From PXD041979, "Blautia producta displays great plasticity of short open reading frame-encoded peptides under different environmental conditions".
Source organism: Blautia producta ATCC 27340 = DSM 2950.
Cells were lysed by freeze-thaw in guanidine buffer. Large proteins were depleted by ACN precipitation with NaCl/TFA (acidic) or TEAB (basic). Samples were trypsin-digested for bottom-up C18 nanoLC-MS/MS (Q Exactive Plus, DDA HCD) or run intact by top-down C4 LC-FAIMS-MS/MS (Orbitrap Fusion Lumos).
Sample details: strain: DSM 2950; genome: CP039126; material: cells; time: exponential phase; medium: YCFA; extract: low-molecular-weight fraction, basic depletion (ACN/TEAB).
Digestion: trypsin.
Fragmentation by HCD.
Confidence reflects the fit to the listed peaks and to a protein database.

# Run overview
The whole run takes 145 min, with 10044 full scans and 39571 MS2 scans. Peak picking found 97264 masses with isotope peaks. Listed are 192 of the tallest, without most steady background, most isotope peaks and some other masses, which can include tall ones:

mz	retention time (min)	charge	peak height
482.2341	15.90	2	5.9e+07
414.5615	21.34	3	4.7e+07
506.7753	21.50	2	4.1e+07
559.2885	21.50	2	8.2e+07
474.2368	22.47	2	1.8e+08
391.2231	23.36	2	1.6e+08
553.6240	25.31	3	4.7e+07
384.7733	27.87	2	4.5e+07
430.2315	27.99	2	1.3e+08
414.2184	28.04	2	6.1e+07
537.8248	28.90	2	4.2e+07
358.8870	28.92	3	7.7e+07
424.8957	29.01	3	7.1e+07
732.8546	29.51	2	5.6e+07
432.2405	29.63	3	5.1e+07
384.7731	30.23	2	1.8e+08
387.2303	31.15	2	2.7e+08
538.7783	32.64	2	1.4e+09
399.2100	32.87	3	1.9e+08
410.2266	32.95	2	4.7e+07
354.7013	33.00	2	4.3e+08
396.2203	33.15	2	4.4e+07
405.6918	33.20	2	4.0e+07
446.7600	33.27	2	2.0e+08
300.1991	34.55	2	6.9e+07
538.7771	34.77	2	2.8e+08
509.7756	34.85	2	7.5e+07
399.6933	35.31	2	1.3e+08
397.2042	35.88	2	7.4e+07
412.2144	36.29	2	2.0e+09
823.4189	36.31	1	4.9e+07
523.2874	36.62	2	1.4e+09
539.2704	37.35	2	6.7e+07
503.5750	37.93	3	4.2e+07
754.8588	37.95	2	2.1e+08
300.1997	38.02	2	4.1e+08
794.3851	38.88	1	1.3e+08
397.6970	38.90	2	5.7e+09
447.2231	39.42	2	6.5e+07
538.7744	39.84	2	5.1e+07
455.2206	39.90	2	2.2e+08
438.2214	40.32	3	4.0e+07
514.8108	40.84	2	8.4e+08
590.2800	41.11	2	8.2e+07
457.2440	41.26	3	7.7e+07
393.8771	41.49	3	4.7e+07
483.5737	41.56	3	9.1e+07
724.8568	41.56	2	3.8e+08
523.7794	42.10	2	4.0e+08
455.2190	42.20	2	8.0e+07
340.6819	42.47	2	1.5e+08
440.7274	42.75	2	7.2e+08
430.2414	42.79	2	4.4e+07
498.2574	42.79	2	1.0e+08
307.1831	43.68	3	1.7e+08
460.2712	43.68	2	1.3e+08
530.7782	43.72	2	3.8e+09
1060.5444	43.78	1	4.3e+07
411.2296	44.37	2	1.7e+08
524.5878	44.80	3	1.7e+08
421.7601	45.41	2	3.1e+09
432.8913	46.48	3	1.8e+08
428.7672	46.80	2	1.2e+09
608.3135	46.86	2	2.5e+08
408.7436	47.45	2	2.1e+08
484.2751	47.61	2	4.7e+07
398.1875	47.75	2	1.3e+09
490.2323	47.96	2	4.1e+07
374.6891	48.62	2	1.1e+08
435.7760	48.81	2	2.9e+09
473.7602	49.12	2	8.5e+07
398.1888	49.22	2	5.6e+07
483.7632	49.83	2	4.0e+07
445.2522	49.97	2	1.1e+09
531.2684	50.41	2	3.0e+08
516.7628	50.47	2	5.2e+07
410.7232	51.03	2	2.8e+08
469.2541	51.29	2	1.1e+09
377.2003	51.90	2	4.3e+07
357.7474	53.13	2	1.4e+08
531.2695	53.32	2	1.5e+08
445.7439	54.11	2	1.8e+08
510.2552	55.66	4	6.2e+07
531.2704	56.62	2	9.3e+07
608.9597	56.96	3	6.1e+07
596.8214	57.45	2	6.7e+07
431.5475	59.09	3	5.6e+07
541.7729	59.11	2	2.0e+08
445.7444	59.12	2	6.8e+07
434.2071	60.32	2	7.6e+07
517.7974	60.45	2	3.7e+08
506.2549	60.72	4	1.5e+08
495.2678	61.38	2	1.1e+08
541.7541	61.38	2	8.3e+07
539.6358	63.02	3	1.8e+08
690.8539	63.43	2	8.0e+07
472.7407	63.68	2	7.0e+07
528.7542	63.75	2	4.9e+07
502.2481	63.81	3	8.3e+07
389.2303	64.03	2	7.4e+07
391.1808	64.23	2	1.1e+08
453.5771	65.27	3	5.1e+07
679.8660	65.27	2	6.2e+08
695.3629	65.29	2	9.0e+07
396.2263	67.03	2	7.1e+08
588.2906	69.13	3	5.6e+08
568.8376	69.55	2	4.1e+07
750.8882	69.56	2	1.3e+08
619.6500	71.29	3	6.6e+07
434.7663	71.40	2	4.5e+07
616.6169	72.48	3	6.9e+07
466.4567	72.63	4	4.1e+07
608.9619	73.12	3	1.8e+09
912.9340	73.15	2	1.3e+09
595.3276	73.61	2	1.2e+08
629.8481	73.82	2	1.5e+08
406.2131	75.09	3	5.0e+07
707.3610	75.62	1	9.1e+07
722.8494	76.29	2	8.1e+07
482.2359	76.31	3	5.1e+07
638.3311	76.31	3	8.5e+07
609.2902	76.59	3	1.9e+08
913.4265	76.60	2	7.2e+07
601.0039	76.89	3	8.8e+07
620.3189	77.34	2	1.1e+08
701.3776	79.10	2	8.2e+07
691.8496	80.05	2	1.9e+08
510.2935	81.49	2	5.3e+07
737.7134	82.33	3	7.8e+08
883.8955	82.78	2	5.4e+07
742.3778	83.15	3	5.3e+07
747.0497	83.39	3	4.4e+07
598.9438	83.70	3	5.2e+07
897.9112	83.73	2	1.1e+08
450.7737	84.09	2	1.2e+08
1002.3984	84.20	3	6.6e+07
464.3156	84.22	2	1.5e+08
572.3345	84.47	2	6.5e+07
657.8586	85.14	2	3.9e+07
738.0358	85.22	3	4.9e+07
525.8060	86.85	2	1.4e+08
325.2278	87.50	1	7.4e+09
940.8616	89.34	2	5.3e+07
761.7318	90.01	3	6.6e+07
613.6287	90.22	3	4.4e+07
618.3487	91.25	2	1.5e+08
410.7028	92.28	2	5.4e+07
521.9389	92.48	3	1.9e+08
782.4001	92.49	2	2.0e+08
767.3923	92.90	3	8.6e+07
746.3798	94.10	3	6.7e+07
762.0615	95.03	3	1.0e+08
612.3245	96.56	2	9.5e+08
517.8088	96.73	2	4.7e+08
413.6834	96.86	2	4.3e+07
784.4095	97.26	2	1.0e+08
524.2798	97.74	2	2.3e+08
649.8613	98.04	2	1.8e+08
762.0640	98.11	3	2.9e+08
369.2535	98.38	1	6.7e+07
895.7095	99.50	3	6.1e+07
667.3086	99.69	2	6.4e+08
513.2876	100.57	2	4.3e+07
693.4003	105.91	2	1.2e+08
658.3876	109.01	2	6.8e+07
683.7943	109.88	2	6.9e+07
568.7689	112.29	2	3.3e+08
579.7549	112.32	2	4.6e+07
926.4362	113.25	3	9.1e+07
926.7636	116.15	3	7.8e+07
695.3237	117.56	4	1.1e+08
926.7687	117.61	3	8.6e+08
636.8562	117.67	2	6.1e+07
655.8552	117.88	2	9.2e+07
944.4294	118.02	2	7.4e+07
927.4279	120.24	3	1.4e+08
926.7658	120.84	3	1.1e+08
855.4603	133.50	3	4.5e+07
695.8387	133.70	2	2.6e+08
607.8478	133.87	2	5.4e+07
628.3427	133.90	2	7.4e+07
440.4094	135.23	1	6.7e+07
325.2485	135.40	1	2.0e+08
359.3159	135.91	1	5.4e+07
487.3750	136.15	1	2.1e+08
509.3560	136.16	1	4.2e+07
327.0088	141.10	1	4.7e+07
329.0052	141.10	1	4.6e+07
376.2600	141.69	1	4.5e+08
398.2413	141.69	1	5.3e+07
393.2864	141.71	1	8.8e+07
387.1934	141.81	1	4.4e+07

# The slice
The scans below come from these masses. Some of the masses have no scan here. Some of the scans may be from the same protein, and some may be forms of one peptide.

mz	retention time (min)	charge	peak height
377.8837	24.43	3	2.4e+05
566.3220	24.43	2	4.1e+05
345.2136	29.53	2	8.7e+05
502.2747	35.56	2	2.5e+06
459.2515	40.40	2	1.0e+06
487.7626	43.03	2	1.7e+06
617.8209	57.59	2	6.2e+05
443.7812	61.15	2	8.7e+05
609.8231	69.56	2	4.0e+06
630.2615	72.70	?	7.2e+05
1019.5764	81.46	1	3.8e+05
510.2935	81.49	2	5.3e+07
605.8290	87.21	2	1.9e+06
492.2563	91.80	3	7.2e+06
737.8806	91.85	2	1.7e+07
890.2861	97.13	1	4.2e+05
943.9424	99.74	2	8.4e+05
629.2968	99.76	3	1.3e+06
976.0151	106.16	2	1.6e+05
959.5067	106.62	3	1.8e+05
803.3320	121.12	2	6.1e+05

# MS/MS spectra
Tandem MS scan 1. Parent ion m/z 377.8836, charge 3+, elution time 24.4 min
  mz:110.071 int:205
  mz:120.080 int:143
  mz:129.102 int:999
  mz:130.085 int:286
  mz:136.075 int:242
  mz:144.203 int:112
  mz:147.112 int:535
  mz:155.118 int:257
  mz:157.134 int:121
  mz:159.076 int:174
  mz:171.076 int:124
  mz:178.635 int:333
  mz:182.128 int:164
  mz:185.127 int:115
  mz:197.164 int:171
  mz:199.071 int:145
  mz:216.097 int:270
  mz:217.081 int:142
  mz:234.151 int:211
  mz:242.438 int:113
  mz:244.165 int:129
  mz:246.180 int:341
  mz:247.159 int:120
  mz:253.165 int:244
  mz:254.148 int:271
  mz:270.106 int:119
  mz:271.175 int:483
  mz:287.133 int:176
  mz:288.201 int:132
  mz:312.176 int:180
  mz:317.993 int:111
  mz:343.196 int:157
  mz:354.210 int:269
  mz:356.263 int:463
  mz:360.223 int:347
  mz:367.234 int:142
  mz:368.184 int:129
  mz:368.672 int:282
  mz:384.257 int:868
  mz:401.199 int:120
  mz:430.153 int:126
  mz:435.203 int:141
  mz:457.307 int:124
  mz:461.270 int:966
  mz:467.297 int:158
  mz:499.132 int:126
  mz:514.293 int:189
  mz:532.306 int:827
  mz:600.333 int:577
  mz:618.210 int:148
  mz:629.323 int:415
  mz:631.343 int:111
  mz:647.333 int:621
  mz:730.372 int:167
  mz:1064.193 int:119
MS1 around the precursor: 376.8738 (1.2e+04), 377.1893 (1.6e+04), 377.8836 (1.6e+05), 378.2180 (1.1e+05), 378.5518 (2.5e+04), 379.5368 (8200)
Labelled peaks:
147.112 y1 +K
246.180 y2 +V
360.223 y3 +N
461.270 y4 +T
532.306 y5 +A
647.333 y6 +D
271.175 b3 +KAA
384.257 b4 +I
600.333 b6 +TD
129.102 y1-H2O
130.085 y1-NH3
343.196 y3-NH3
514.293 y5-H2O
629.323 y6-H2O
730.372 y7-H2O
182.128 b2-H2O
253.165 b3-H2O
254.148 b3-NH3
367.234 b4-NH3
467.297 b5-H2O
234.151 b5-H2O(2+)
356.263 a4
157.134 int. AI-CO
185.127 int. AI
199.071 int. TD-H2O
216.097 int. TN
217.081 int. TD
287.133 int. ATN
401.199 int. AITD
Leading candidate: KAAITDATNVK, 0.99
From: Large ribosomal subunit protein bL35 (rpmI, A0ABX6JGD6)

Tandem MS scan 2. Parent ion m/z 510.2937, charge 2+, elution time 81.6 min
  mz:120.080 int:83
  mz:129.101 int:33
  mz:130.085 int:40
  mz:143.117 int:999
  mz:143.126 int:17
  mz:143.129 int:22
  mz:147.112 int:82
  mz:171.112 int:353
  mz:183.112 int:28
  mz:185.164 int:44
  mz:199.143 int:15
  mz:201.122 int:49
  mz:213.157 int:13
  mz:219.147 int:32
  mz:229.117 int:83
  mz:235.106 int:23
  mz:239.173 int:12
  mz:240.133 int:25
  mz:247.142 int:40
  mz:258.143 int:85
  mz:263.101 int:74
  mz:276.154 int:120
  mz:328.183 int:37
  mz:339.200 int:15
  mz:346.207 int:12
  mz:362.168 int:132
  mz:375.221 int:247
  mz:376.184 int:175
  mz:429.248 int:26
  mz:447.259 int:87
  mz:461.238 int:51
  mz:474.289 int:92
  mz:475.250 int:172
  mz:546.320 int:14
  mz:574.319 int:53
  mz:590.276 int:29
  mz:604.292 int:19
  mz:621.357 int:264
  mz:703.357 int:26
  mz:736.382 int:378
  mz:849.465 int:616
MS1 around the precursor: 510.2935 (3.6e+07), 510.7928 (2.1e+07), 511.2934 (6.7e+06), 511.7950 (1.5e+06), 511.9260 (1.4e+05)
Labelled peaks:
147.112 y1 +K
276.154 y2 +E
375.221 y3 +V
474.289 y4 +V
621.357 y5 +F
736.382 y6 +D
849.465 y7 +L
171.112 b2 +AV
129.101 y1-H2O
130.085 y1-NH3
258.143 y2-H2O
143.117 a2
185.164 int. VL-CO
199.143 int. VV
201.122 int. LD-CO
213.157 int. VL
219.147 int. FV-CO
229.117 int. LD
235.106 int. DF-CO
247.142 int. FV
263.101 int. DF
328.183 int. VLD
362.168 int. DFV
376.184 int. LDF
461.238 int. DFVV
475.250 int. VLDF
120.080 F immonium
Leading candidate: AVLDFVVEK, 0.99
From: Molecular chaperone Hsp90 (GXM18_09995, A0ABX6J937)

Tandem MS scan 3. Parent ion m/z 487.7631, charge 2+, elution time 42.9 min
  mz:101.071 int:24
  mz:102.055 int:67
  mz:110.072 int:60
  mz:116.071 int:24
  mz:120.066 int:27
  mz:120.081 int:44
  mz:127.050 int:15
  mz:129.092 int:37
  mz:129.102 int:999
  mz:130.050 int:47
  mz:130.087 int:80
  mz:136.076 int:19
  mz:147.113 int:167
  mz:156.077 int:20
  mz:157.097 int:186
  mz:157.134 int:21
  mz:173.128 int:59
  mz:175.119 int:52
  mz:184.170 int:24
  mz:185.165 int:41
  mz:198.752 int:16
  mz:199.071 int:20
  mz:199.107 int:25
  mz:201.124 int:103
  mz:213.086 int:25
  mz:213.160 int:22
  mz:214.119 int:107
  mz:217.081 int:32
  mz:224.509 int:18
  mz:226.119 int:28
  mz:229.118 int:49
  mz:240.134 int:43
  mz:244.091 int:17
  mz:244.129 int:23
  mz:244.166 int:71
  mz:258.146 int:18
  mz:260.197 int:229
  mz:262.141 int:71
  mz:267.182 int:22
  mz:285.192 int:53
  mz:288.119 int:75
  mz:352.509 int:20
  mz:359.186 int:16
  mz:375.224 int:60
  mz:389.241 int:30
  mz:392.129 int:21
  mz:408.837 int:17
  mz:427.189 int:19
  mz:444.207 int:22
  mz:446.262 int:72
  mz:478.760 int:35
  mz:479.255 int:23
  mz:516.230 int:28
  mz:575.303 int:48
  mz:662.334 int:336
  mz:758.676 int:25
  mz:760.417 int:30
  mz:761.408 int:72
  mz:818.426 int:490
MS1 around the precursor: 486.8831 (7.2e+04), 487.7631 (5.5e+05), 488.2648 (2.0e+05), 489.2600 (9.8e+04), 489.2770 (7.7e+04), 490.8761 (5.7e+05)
Labelled peaks:
147.113 y1 +K
262.141 y2 +D
375.224 y3 +L
446.262 y4 +A
575.303 y5 +E
662.334 y6 +S
761.408 y7 +V
818.426 y8 +G
157.097 b2 +GV
214.119 b3 +G
130.087 y1-NH3
244.129 y2-H2O
129.102 a2
478.760 precursor-H2O(2+)
199.071 int. SE-H2O
201.124 int. LD-CO
217.081 int. SE
229.118 int. LD
288.119 int. SEA
102.055 E immonium
Leading candidate: GVGVSEALDK, 0.99
From: DUF5067 domain-containing protein (GXM18_17595, A0ABX6JAJ6)

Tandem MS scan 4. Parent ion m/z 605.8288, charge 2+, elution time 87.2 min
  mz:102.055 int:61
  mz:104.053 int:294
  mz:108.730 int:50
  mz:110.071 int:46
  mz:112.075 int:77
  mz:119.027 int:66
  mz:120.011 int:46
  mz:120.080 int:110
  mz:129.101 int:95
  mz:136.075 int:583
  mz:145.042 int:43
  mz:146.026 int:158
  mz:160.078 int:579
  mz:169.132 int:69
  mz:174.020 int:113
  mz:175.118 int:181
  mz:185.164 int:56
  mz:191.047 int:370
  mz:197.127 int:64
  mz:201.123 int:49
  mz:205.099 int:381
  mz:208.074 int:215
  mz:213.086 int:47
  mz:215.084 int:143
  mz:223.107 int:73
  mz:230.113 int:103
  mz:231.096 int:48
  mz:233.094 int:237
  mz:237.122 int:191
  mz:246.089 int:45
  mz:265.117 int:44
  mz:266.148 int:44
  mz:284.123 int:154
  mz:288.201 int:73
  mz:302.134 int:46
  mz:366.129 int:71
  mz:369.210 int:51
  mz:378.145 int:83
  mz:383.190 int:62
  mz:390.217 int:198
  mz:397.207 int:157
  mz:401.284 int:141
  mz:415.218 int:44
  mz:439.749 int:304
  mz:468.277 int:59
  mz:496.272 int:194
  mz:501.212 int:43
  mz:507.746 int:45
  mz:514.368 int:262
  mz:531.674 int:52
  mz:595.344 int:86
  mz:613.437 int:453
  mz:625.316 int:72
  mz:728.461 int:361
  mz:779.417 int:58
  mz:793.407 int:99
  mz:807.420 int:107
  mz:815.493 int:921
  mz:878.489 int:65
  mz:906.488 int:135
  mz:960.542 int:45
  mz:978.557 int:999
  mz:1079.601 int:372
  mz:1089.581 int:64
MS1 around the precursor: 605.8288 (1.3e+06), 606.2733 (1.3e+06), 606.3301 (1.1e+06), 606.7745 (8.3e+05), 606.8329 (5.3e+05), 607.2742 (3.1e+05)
Labelled peaks:
175.118 y1 +R
288.201 y2 +L
401.284 y3 +I
514.368 y4 +I
613.437 y5 +V
728.461 y6 +D
815.493 y7 +S
978.557 y8 +Y
1079.601 y9 +T
233.094 b2 +MT
960.542 y8-H2O
215.084 b2-H2O
378.145 b3-H2O
205.099 a2
237.122 int. TY-CO
265.117 int. TY
284.123 int. SDV-H2O
302.134 int. SDV
366.129 int. YSD
415.218 int. SDVI
104.053 M immonium
136.075 Y immonium
Leading candidate: MTYSDVIILR, 0.99
From: Helix-turn-helix transcriptional regulator (GXM18_21410, A0ABX6JGA7)

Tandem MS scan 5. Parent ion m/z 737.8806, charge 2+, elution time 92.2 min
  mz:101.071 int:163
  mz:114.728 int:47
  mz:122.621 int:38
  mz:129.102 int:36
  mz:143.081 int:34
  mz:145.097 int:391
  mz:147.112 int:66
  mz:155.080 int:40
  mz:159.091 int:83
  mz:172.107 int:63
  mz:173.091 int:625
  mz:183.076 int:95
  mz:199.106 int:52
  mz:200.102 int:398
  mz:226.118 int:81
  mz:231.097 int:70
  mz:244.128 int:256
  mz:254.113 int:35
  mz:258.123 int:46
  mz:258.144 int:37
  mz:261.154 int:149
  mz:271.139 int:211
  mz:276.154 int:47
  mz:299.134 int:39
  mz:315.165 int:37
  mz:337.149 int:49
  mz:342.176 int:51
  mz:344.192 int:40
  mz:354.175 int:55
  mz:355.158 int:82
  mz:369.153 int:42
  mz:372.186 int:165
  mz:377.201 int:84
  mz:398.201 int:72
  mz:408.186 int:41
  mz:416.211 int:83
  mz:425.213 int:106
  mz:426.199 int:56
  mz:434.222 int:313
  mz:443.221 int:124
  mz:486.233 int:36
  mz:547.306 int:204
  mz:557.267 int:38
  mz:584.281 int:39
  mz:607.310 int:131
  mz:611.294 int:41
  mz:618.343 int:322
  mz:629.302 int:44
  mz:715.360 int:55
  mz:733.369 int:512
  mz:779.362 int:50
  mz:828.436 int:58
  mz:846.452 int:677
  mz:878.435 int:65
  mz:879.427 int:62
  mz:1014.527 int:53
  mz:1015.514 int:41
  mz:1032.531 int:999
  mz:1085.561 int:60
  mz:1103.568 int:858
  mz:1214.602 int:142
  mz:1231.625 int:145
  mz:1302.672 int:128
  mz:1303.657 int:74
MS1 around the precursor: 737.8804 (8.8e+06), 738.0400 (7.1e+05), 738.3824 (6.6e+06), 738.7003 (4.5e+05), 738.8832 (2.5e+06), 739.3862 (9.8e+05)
Labelled peaks:
147.112 y1 +K
276.154 y2 +E
377.201 y3 +T
434.222 y4 +G
547.306 y5 +L
618.343 y6 +A
733.369 y7 +D
846.452 y8 +L
1032.531 y9 +W
1103.568 y10 +A
1231.625 y11 +Q
1302.672 y12 +A
173.091 b2 +TA
244.128 b3 +A
372.186 b4 +Q
443.221 b5 +A
629.302 b6 +W
129.102 y1-H2O
258.144 y2-H2O
416.211 y4-H2O
715.360 y7-H2O
828.436 y8-H2O
1014.527 y9-H2O
1015.514 y9-NH3
1085.561 y10-H2O
1214.602 y11-NH3
607.310 y11-H2O(2+)
155.080 b2-H2O
226.118 b3-H2O
354.175 b4-H2O
355.158 b4-NH3
425.213 b5-H2O
426.199 b5-NH3
611.294 b6-H2O
145.097 a2
344.192 a4
143.081 int. AA
172.107 int. AQ-CO
200.102 int. AQ
231.097 int. TE
258.123 int. AW
271.139 int. AAQ
342.176 int. AAQA
486.233 int. AWLD
101.071 Q immonium
159.091 W immonium
Leading candidate: TAAQAWLDALGTEK, 0.99
From: Molecular chaperone Hsp90 (GXM18_09995, A0ABX6J937)

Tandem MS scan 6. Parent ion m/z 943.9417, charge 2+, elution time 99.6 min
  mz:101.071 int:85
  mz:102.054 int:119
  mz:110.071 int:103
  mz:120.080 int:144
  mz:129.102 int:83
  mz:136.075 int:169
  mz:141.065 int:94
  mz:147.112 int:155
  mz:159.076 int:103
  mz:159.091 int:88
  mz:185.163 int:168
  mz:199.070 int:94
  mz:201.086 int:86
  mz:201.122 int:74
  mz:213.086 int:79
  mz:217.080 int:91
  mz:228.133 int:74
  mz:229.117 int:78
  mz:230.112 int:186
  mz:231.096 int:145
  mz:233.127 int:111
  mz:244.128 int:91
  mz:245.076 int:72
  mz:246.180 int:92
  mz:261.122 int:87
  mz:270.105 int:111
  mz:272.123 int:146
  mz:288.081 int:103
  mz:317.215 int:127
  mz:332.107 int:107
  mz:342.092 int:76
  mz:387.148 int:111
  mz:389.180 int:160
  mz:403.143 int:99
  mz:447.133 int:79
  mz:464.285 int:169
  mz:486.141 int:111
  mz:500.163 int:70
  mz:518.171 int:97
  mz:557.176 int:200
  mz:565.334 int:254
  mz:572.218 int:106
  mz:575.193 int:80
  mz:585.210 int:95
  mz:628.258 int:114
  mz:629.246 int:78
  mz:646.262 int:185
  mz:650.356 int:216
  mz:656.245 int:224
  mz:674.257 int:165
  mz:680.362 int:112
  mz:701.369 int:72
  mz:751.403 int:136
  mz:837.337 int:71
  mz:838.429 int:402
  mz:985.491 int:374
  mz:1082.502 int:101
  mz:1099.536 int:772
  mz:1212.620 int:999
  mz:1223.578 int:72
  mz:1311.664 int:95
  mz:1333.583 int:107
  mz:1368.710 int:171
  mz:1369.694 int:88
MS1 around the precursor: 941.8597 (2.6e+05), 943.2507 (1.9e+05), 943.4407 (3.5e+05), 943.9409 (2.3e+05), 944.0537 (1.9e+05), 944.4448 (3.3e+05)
Labelled peaks:
147.112 y1 +K
246.180 y2 +V
317.215 y3 +A
464.285 y4 +F
565.334 y5 +T
680.362 y6 +D
751.403 y7 +A
838.429 y8 +S
985.491 y9 +F
1099.536 y10 +N
1212.620 y11 +I
1368.710 y13 +GV
159.076 b2 +AS
403.143 b4 +ED
518.171 b5 +D
575.193 b6 +G
674.257 b7 +V
129.102 y1-H2O
1082.502 y10-NH3
141.065 b2-H2O
270.105 b3-H2O
500.163 b5-H2O
557.176 b6-H2O
656.245 b7-H2O
646.262 a7
199.070 int. SE-H2O
217.080 int. SE
228.133 int. IN
245.076 int. ED
272.123 int. DGV
288.081 int. DDG
332.107 int. SED
387.148 int. DDGV
447.133 int. SEDD
102.054 E immonium
120.080 F immonium
Leading candidate: ASEDDGVINFSADTFAVK isolated at M+1, 0.99
From: DUF5067 domain-containing protein (GXM18_17595, A0ABX6JAJ6)

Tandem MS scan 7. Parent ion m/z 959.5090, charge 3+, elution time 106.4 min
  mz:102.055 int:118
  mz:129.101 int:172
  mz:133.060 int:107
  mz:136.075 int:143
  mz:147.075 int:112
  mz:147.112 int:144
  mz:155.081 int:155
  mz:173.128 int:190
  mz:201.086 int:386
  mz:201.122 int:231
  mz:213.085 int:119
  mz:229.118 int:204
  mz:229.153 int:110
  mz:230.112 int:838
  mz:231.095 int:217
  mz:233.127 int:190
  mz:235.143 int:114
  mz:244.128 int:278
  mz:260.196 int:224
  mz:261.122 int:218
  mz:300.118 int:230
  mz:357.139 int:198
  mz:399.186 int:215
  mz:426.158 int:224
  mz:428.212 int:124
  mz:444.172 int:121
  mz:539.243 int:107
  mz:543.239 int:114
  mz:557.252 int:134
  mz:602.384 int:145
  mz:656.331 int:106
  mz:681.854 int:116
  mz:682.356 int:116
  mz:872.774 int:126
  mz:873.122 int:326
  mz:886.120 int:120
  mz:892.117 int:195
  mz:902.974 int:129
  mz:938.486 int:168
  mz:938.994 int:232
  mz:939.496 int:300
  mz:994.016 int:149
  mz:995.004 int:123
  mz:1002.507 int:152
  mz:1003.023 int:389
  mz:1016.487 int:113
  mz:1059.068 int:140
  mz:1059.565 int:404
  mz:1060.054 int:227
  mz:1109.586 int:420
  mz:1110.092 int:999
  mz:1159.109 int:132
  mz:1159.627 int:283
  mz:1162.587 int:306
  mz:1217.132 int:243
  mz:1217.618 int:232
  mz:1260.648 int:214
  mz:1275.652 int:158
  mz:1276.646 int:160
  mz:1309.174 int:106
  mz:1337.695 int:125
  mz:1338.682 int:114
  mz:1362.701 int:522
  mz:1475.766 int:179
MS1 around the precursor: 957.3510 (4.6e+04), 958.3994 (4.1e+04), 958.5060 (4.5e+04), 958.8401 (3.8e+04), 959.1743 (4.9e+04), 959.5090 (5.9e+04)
Labelled peaks:
147.112 y1 +K
260.196 y2 +I
602.384 y5 +TQI
1162.587 y10
1362.701 y12 +SL
681.854 y12(2+)
902.974 y16(2+)
938.486 y17(2+) +A
1059.068 y19(2+) +LQ
1109.586 y20(2+) +T
1159.109 y21(2+) +V
201.122 b2 +IS
557.252 b6
129.101 y1-H2O
994.016 y18-NH3(2+)
539.243 b6-H2O
173.128 a2
300.118 int. PSD
357.139 int. GPSD
399.186 int. PSDV
102.055 E immonium
682.356 y12(2+)+i
938.994 y17(2+)+i
939.496 y17(2+)+2i
1059.565 y19(2+)+i
1110.092 y20(2+)+i
Leading candidate: ISGPSDVTLQASELISLSDDKDTQIIK isolated at M+3, 0.80 / ISGPSDVTLQ(deam)ASELISLSDDKDTQIIK isolated at M+2, 0.10
From: DUF5067 domain-containing protein (GXM18_17595, A0ABX6JAJ6)

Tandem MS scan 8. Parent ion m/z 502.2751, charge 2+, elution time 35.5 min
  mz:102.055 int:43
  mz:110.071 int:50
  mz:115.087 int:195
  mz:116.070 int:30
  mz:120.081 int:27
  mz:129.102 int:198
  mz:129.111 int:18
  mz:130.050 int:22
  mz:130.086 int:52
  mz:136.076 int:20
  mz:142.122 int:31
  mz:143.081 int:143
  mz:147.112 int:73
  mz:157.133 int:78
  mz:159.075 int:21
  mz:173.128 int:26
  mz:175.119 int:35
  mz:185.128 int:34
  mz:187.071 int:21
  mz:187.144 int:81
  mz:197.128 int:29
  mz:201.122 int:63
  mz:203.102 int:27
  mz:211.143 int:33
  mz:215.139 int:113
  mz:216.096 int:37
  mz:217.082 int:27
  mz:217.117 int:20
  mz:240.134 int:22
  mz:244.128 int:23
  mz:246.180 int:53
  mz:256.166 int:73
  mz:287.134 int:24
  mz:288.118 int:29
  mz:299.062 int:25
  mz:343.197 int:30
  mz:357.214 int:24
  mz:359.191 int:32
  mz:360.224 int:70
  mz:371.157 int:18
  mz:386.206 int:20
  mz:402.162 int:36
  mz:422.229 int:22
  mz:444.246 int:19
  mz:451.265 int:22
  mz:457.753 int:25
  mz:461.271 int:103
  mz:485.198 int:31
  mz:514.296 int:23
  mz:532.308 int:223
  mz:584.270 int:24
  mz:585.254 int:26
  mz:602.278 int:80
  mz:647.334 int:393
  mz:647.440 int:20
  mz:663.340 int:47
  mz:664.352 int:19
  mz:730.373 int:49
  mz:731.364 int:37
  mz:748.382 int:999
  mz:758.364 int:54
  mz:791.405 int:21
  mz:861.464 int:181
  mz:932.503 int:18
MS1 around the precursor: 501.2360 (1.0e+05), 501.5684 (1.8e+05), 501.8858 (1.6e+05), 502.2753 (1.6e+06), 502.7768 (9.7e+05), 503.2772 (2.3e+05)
Relative to scan 1, the neutral mass is about 128.09 Da lighter. Shared peaks include scan 1's y1, y2, y3, y4, y5 and y6. Moved by the same mass: scan 1's b3 to 143.081 (b2 here), b4 to 256.166 (b3 here).
Labelled peaks:
147.112 y1 +K
246.180 y2 +V
360.224 y3 +N
461.271 y4 +T
532.308 y5 +A
647.334 y6 +D
748.382 y7 +T
861.464 y8 +I
932.503 y9 +A
143.081 b2 +AA
256.166 b3 +I
357.214 b4 +T
758.364 b8
129.102 y1-H2O
130.086 y1-NH3
343.197 y3-NH3
444.246 y4-NH3
514.296 y5-H2O
730.373 y7-H2O
422.229 y8-H2O(2+)
457.753 y9-H2O(2+)
115.087 a2
157.133 int. AI-CO
159.075 int. DA-CO
185.128 int. AI
187.071 int. DA
187.144 int. IT-CO
197.128 int. IT-H2O
215.139 int. IT
216.096 int. TN
217.082 int. TD
287.134 int. ATN
288.118 int. TDA
402.162 int. DATN
Leading candidate: AAITDATNVK, 0.99
From: Large ribosomal subunit protein bL35 (rpmI, A0ABX6JGD6)

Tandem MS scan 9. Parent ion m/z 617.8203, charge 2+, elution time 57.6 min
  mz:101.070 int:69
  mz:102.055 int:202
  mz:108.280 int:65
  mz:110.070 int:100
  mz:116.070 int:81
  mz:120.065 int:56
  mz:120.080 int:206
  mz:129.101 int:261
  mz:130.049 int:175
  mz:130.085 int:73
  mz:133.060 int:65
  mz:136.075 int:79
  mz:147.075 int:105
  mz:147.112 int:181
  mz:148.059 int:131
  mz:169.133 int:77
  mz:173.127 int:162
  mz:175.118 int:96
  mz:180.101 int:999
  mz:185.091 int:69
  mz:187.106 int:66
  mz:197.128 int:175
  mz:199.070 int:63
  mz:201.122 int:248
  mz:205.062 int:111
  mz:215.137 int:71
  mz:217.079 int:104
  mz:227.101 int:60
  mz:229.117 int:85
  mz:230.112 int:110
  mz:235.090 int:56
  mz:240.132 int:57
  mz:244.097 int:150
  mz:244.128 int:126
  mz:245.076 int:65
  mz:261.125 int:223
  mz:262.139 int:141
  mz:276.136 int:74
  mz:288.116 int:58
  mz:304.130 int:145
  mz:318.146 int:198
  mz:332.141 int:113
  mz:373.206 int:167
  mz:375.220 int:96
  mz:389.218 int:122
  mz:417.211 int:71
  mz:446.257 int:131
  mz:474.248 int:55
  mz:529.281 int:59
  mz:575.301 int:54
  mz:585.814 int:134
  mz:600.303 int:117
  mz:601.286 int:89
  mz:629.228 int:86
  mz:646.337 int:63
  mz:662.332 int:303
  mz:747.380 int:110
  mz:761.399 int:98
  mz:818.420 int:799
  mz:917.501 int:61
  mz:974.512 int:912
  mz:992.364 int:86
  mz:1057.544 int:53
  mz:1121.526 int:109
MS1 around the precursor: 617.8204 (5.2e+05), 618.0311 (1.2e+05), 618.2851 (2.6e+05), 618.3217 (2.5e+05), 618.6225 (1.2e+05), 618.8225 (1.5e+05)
Relative to scan 3, the neutral mass is about 260.11 Da heavier. Recurring here: that scan's y1, y2, y3, y4, y5, y6, y7 and y8. Moved by the same mass: that scan's b2 to 417.211 (b4 here).
Labelled peaks:
147.112 y1 +K
262.139 y2 +D
375.220 y3 +L
446.257 y4 +A
575.301 y5 +E
662.332 y6 +S
761.399 y7 +V
818.420 y8 +G
917.501 y9 +V
974.512 y10 +G
261.125 b2 +IM(ox)
318.146 b3 +G
417.211 b4 +V
129.101 y1-H2O
130.085 y1-NH3
244.128 y2-H2O
1057.544 y11-CH4SO
197.128 b2-CH4SO
389.218 a4
585.814 precursor-CH4SO(2+)
288.116 int. SEA
304.130 int. M(ox)GV
102.055 E immonium
Leading candidate: IM(ox)GVGVSEALDK, 0.99
From: DUF5067 domain-containing protein (GXM18_17595, A0ABX6JAJ6)

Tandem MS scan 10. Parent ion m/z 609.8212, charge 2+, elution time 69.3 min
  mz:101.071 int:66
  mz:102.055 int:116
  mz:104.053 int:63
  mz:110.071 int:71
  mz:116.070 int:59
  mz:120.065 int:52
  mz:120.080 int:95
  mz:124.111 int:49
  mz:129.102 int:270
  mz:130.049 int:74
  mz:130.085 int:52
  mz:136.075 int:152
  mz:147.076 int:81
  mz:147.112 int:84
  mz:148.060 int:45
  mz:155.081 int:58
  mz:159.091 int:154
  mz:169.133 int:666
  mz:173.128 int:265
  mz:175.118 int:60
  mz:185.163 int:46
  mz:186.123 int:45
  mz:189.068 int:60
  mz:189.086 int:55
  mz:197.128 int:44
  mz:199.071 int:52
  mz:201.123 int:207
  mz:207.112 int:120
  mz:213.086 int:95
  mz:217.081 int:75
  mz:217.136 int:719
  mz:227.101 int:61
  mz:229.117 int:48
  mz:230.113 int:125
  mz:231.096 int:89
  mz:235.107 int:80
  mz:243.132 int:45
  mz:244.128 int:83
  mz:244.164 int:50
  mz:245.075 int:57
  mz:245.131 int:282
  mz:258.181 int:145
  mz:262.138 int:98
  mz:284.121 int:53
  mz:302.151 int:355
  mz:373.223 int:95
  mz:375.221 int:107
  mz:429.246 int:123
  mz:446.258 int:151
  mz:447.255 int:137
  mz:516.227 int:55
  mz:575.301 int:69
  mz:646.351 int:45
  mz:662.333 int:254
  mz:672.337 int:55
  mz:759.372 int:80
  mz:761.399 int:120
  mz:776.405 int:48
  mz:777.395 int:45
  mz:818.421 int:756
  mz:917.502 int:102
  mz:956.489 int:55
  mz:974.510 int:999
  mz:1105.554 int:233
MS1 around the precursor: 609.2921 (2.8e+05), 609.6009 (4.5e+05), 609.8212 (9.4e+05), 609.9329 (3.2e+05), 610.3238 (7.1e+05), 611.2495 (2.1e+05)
Against scan 9, this peptide measures about 16.00 Da lighter. The peaks in common include that scan's y2, y3, y4, y5, y6, y7, y8 and y10. Moved by the same mass: scan 9's b2 to 245.131, b3 to 302.151.
Labelled peaks:
147.112 y1 +K
262.138 y2 +D
375.221 y3 +L
446.258 y4 +A
575.301 y5 +E
662.333 y6 +S
761.399 y7 +V
818.421 y8 +G
974.510 y10 +GV
1105.554 y11 +M
245.131 b2 +IM
302.151 b3 +G
129.102 y1-H2O
130.085 y1-NH3
244.128 y2-H2O
217.136 a2
189.068 int. MG
189.086 int. SE-CO
199.071 int. SE-H2O
201.123 int. LD-CO
217.081 int. SE
229.117 int. LD
102.055 E immonium
104.053 M immonium
Leading candidate: IMGVGVSEALDK, 0.99
From: DUF5067 domain-containing protein (GXM18_17595, A0ABX6JAJ6)

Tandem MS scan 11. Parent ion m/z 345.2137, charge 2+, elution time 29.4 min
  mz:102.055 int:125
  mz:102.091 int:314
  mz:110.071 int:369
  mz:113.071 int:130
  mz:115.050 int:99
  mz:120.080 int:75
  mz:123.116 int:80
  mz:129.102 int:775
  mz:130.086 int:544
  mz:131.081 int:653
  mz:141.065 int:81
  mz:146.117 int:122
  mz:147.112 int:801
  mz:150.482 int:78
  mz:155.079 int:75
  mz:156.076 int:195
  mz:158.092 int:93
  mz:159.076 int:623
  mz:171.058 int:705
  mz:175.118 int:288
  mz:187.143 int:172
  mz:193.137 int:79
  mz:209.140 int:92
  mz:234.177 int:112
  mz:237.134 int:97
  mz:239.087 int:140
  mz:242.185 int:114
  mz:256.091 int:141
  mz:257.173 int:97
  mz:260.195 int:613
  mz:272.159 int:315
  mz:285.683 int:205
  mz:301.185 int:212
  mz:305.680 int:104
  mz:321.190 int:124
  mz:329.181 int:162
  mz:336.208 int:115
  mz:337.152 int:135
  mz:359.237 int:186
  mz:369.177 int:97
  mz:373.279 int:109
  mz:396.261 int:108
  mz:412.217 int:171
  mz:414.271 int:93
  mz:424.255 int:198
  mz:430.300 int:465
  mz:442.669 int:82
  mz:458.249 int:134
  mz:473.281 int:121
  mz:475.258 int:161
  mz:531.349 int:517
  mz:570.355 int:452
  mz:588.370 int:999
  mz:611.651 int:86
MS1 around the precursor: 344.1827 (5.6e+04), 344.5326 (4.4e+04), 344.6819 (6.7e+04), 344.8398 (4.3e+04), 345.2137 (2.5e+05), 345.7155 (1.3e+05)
Labelled peaks:
147.112 y1 +K
260.195 y2 +L
373.279 y3 +L
430.300 y4 +G
531.349 y5 +T
588.370 y6 +G
159.076 b2 +TG
129.102 y1-H2O
130.086 y1-NH3
242.185 y2-H2O
257.173 y5-H2O(2+)
570.355 y6-H2O
285.683 y6-H2O(2+)
141.065 b2-H2O
412.217 b5-H2O
131.081 a2
336.208 precursor-H2O(2+)
272.159 int. TGL
329.181 int. GTGL
Leading candidate: TGTGLLK, 0.99
From: Large ribosomal subunit protein bL35 (rpmI, A0ABX6JGD6)

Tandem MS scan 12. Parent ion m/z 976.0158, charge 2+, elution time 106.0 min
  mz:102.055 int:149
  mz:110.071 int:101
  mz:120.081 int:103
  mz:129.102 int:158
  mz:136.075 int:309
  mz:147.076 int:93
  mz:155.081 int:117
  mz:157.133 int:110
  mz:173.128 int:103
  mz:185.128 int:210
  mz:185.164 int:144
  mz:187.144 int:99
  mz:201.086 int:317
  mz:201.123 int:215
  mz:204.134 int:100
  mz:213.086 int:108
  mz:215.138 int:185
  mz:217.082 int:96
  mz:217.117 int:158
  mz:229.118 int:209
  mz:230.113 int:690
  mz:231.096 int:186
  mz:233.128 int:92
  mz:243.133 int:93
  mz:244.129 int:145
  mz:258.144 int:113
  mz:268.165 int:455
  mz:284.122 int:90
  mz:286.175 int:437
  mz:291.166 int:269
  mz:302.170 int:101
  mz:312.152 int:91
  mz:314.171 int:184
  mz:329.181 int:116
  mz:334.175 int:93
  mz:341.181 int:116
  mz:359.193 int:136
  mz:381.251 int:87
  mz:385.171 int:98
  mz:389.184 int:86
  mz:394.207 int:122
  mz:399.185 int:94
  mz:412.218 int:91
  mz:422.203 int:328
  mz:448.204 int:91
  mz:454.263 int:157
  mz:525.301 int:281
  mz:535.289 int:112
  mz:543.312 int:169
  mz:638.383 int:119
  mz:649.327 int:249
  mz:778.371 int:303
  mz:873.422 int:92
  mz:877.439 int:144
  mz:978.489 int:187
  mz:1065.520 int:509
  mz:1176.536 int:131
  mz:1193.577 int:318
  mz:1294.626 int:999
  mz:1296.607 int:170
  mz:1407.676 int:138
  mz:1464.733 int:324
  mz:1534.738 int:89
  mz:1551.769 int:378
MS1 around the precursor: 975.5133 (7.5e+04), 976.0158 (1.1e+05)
Labelled peaks:
204.134 y2 +GK
291.166 y3 +S
422.203 y4 +M
535.289 y5 +I
649.327 y6 +N
778.371 y7 +E
877.439 y8 +V
978.489 y9 +T
1065.520 y10 +S
1193.577 y11 +Q
1294.626 y12 +T
1464.733 y14 +GI
1551.769 y15 +S
185.128 b2 +LA
286.175 b3 +T
543.312 b6 +LSG
129.102 y1-H2O
1534.738 y15-NH3
268.165 b3-H2O
381.251 b4-H2O
525.301 b6-H2O
638.383 b7-H2O
157.133 a2
173.128 int. LS-CO
187.144 int. TL-CO
201.123 int. LS
215.138 int. TL
229.118 int. VE
230.113 int. TQ
258.144 int. LSG
302.170 int. TLS
359.193 int. TLSG
389.184 int. IMSG
102.055 E immonium
Leading candidate: LATLSGITQSTVENIMSGK isolated at M+1, 0.99
From: Helix-turn-helix transcriptional regulator (GXM18_21410, A0ABX6JGA7)

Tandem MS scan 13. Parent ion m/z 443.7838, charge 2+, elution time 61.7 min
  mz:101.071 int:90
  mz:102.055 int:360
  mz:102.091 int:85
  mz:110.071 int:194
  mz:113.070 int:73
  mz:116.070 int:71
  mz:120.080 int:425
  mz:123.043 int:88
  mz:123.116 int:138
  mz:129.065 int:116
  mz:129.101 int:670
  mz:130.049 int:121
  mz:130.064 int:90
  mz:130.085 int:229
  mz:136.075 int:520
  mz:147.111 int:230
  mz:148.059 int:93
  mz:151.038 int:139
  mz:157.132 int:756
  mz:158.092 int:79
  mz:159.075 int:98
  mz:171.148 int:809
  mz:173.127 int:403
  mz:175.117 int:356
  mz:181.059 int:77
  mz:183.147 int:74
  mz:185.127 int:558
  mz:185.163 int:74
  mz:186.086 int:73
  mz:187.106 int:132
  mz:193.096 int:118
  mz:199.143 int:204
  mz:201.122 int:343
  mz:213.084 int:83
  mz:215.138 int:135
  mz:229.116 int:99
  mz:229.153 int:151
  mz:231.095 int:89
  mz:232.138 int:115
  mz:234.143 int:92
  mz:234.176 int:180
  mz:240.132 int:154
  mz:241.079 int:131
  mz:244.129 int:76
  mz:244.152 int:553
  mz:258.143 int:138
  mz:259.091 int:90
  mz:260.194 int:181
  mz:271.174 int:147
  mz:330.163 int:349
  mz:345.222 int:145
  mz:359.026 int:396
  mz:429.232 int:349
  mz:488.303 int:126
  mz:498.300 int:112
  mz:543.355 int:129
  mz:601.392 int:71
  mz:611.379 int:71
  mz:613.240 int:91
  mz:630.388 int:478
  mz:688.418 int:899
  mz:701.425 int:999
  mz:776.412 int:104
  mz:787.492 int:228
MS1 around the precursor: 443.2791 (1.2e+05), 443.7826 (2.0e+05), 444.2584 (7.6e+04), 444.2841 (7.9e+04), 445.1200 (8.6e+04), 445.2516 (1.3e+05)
Labelled peaks:
147.111 y1 +K
260.194 y2 +I
488.303 y4 +EV
601.392 y5 +L
688.418 y6 +S
787.492 y7 +V
199.143 b2 +VV
129.101 y1-H2O
130.085 y1-NH3
171.148 a2
330.163 int. SLE
429.232 int. VSLE
102.055 E immonium
Leading candidate: VVSLEVIK, 0.99
From: Cob(I)yrinic acid a,c-diamide adenosyltransferase (GXM18_11135, A0ABX6J7E2)

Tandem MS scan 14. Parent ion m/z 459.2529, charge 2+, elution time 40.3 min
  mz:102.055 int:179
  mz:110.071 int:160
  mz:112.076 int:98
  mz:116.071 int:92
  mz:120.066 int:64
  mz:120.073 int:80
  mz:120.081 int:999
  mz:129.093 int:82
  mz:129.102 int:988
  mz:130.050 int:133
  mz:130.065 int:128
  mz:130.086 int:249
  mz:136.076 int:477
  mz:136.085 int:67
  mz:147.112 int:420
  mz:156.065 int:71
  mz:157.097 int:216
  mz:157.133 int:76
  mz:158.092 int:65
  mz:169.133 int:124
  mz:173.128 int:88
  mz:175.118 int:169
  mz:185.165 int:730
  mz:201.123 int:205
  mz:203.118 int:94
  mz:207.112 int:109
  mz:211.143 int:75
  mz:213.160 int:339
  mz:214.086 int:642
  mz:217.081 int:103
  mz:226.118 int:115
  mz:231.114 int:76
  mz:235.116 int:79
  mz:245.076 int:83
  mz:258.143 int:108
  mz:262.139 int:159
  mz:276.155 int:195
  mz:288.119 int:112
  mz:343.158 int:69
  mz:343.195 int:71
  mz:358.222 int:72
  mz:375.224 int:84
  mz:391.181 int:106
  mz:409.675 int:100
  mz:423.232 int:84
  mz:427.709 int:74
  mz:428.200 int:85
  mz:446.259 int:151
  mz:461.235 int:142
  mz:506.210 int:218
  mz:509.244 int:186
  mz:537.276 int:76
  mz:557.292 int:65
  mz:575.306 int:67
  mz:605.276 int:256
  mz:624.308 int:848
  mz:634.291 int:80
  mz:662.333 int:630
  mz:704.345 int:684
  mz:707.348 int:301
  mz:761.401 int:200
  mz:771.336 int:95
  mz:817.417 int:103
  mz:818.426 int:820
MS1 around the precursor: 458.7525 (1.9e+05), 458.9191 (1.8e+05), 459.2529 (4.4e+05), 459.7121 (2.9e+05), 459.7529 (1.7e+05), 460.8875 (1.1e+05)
Against scan 3, the neutral mass is about 57.02 Da lighter. Shared peaks include that scan's y1, y2, y3, y4, y5, y6, y7 and y8. Shifted by that mass: that scan's b3 to 157.097 (b2 here).
Labelled peaks:
147.112 y1 +K
262.139 y2 +D
375.224 y3 +L
446.259 y4 +A
575.306 y5 +E
662.333 y6 +S
761.401 y7 +V
818.426 y8 +G
157.097 b2 +VG
343.195 b4 +VS
130.086 y1-NH3
557.292 y5-H2O
129.102 a2
288.119 int. SEA
102.055 E immonium
Leading candidate: VGVSEALDK, 0.99
From: DUF5067 domain-containing protein (GXM18_17595, A0ABX6JAJ6)

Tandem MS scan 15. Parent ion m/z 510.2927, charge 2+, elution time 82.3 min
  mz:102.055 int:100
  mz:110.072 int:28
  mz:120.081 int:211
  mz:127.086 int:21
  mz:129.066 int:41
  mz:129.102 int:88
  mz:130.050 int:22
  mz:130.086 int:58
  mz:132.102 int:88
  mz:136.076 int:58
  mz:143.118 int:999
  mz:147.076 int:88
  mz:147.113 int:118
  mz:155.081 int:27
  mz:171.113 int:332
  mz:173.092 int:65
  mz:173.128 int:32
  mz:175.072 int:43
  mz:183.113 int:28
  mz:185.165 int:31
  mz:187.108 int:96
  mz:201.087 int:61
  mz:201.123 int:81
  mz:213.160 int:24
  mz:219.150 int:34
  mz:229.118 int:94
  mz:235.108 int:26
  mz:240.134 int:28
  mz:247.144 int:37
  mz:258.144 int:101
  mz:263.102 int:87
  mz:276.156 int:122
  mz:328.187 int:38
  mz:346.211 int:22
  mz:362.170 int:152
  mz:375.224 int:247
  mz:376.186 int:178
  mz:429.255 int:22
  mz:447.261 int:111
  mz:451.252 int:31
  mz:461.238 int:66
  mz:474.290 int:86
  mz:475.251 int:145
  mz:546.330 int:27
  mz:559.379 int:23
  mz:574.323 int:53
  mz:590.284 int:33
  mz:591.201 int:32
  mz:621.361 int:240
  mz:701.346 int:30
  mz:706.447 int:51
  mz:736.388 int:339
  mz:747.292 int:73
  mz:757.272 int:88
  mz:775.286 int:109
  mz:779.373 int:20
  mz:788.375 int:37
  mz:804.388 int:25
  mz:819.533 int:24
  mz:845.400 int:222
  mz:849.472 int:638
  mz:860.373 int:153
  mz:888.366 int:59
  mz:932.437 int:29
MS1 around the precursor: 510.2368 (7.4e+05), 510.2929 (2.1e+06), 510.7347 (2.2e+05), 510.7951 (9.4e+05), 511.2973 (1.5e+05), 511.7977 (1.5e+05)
Same precursor as scan 2. The peaks in common include that scan's b2, y1, y2, y3, y4, y5, y6 and y7.
Labelled peaks:
147.113 y1 +K
276.156 y2 +E
375.224 y3 +V
474.290 y4 +V
621.361 y5 +F
736.388 y6 +D
849.472 y7 +L
171.113 b2 +AV
129.102 y1-H2O
130.086 y1-NH3
258.144 y2-H2O
143.118 a2
185.165 int. VL-CO
201.123 int. LD-CO
213.160 int. VL
219.150 int. FV-CO
229.118 int. LD
235.108 int. DF-CO
247.144 int. FV
263.102 int. DF
328.187 int. VLD
346.211 int. FVV
362.170 int. DFV
376.186 int. LDF
461.238 int. DFVV
475.251 int. VLDF
102.055 E immonium
120.081 F immonium
Leading candidate: AVLDFVVEK, 0.99
From: Molecular chaperone Hsp90 (GXM18_09995, A0ABX6J937)

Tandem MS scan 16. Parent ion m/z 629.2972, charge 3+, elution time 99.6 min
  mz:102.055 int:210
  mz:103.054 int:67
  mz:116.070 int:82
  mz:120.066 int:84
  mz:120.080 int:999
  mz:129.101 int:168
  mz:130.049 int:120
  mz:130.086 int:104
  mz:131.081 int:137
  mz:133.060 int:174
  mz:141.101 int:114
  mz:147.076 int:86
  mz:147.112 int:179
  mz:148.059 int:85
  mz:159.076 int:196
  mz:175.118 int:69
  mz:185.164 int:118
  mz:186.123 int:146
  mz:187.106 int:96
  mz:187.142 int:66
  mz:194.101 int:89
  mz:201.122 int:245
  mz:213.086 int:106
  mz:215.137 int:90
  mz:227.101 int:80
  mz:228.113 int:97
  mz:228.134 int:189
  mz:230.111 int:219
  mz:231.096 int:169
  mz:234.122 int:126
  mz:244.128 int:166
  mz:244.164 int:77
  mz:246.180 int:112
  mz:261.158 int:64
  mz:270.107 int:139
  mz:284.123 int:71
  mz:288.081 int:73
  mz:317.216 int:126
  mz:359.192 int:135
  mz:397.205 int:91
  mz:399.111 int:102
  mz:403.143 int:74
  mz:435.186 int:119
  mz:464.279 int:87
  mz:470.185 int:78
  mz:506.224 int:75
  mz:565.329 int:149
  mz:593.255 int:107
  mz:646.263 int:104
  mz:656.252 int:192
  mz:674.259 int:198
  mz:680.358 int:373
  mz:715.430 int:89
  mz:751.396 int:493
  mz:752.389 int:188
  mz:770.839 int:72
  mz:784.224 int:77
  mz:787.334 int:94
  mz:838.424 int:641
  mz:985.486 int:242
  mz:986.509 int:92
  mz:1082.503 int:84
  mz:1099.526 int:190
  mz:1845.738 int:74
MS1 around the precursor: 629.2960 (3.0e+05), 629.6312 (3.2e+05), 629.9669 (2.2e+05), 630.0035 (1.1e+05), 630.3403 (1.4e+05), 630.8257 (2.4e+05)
Labelled peaks:
147.112 y1 +K
246.180 y2 +V
317.216 y3 +A
464.279 y4 +F
565.329 y5 +T
680.358 y6 +D
751.396 y7 +A
838.424 y8 +S
985.486 y9 +F
1099.526 y10 +N
159.076 b2 +AS
403.143 b4 +ED
674.259 b7 +DGV
787.334 b8 +I
129.101 y1-H2O
130.086 y1-NH3
1082.503 y10-NH3
270.107 b3-H2O
656.252 b7-H2O
131.081 a2
646.263 a7
228.134 int. IN
288.081 int. DDG
435.186 int. ADTF
102.055 E immonium
120.080 F immonium
Leading candidate: ASEDDGVINFSADTFAVK, 0.99
From: DUF5067 domain-containing protein (GXM18_17595, A0ABX6JAJ6)

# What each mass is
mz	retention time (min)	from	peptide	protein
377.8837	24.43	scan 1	KAAITDATNVK	rpmI
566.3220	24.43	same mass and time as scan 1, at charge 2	KAAITDATNVK	rpmI
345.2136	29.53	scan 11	TGTGLLK	rpmI
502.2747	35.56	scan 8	AAITDATNVK	rpmI
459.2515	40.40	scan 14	VGVSEALDK	DUF5067 domain-containing protein (A0ABX6JAJ6)
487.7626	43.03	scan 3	GVGVSEALDK	DUF5067 domain-containing protein (A0ABX6JAJ6)
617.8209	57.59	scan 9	IM(ox)GVGVSEALDK	DUF5067 domain-containing protein (A0ABX6JAJ6)
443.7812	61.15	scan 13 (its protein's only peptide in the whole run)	VVSLEVIK	Cob(I)yrinic acid a,c-diamide adenosyltransferase (A0ABX6J7E2) (rests on one peptide)
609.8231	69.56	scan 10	IMGVGVSEALDK	DUF5067 domain-containing protein (A0ABX6JAJ6)
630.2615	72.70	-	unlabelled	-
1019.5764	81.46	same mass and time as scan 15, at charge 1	AVLDFVVEK	Molecular chaperone Hsp90 (A0ABX6J937)
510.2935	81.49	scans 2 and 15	AVLDFVVEK	Molecular chaperone Hsp90 (A0ABX6J937)
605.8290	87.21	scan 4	MTYSDVIILR	Helix-turn-helix transcriptional regulator (A0ABX6JGA7)
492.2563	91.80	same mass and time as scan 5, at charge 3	TAAQAWLDALGTEK	Molecular chaperone Hsp90 (A0ABX6J937)
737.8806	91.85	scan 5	TAAQAWLDALGTEK	Molecular chaperone Hsp90 (A0ABX6J937)
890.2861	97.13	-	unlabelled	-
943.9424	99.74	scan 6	ASEDDGVINFSADTFAVK isolated at M+1	DUF5067 domain-containing protein (A0ABX6JAJ6)
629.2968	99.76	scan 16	ASEDDGVINFSADTFAVK	DUF5067 domain-containing protein (A0ABX6JAJ6)
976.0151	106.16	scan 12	LATLSGITQSTVENIMSGK isolated at M+1	Helix-turn-helix transcriptional regulator (A0ABX6JGA7)
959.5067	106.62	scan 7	ISGPSDVTLQASELISLSDDKDTQIIK isolated at M+3 (uncertain)	DUF5067 domain-containing protein (A0ABX6JAJ6)
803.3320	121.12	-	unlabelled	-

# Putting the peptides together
- Scans 1, 8 and 11: 3 peptides of Large ribosomal subunit protein bL35 (rpmI, A0ABX6JGD6). These scans cover residues 17-23 and 46-56 of its 65 residues.
- Scans 2, 5 and 15: 2 peptides of Molecular chaperone Hsp90 (GXM18_09995, A0ABX6J937). These scans cover residues 4-12 and 28-41 of its 118 residues.
- Scans 3, 6, 7, 9, 10, 14 and 16: 5 peptides of DUF5067 domain-containing protein (GXM18_17595, A0ABX6JAJ6). These scans cover residues 73-84, 119-136 and 216-242 of its 244 residues.
- Scans 4 and 12: 2 peptides of Helix-turn-helix transcriptional regulator (GXM18_21410, A0ABX6JGA7). These scans cover residues 1-10 and 25-43 of its 80 residues.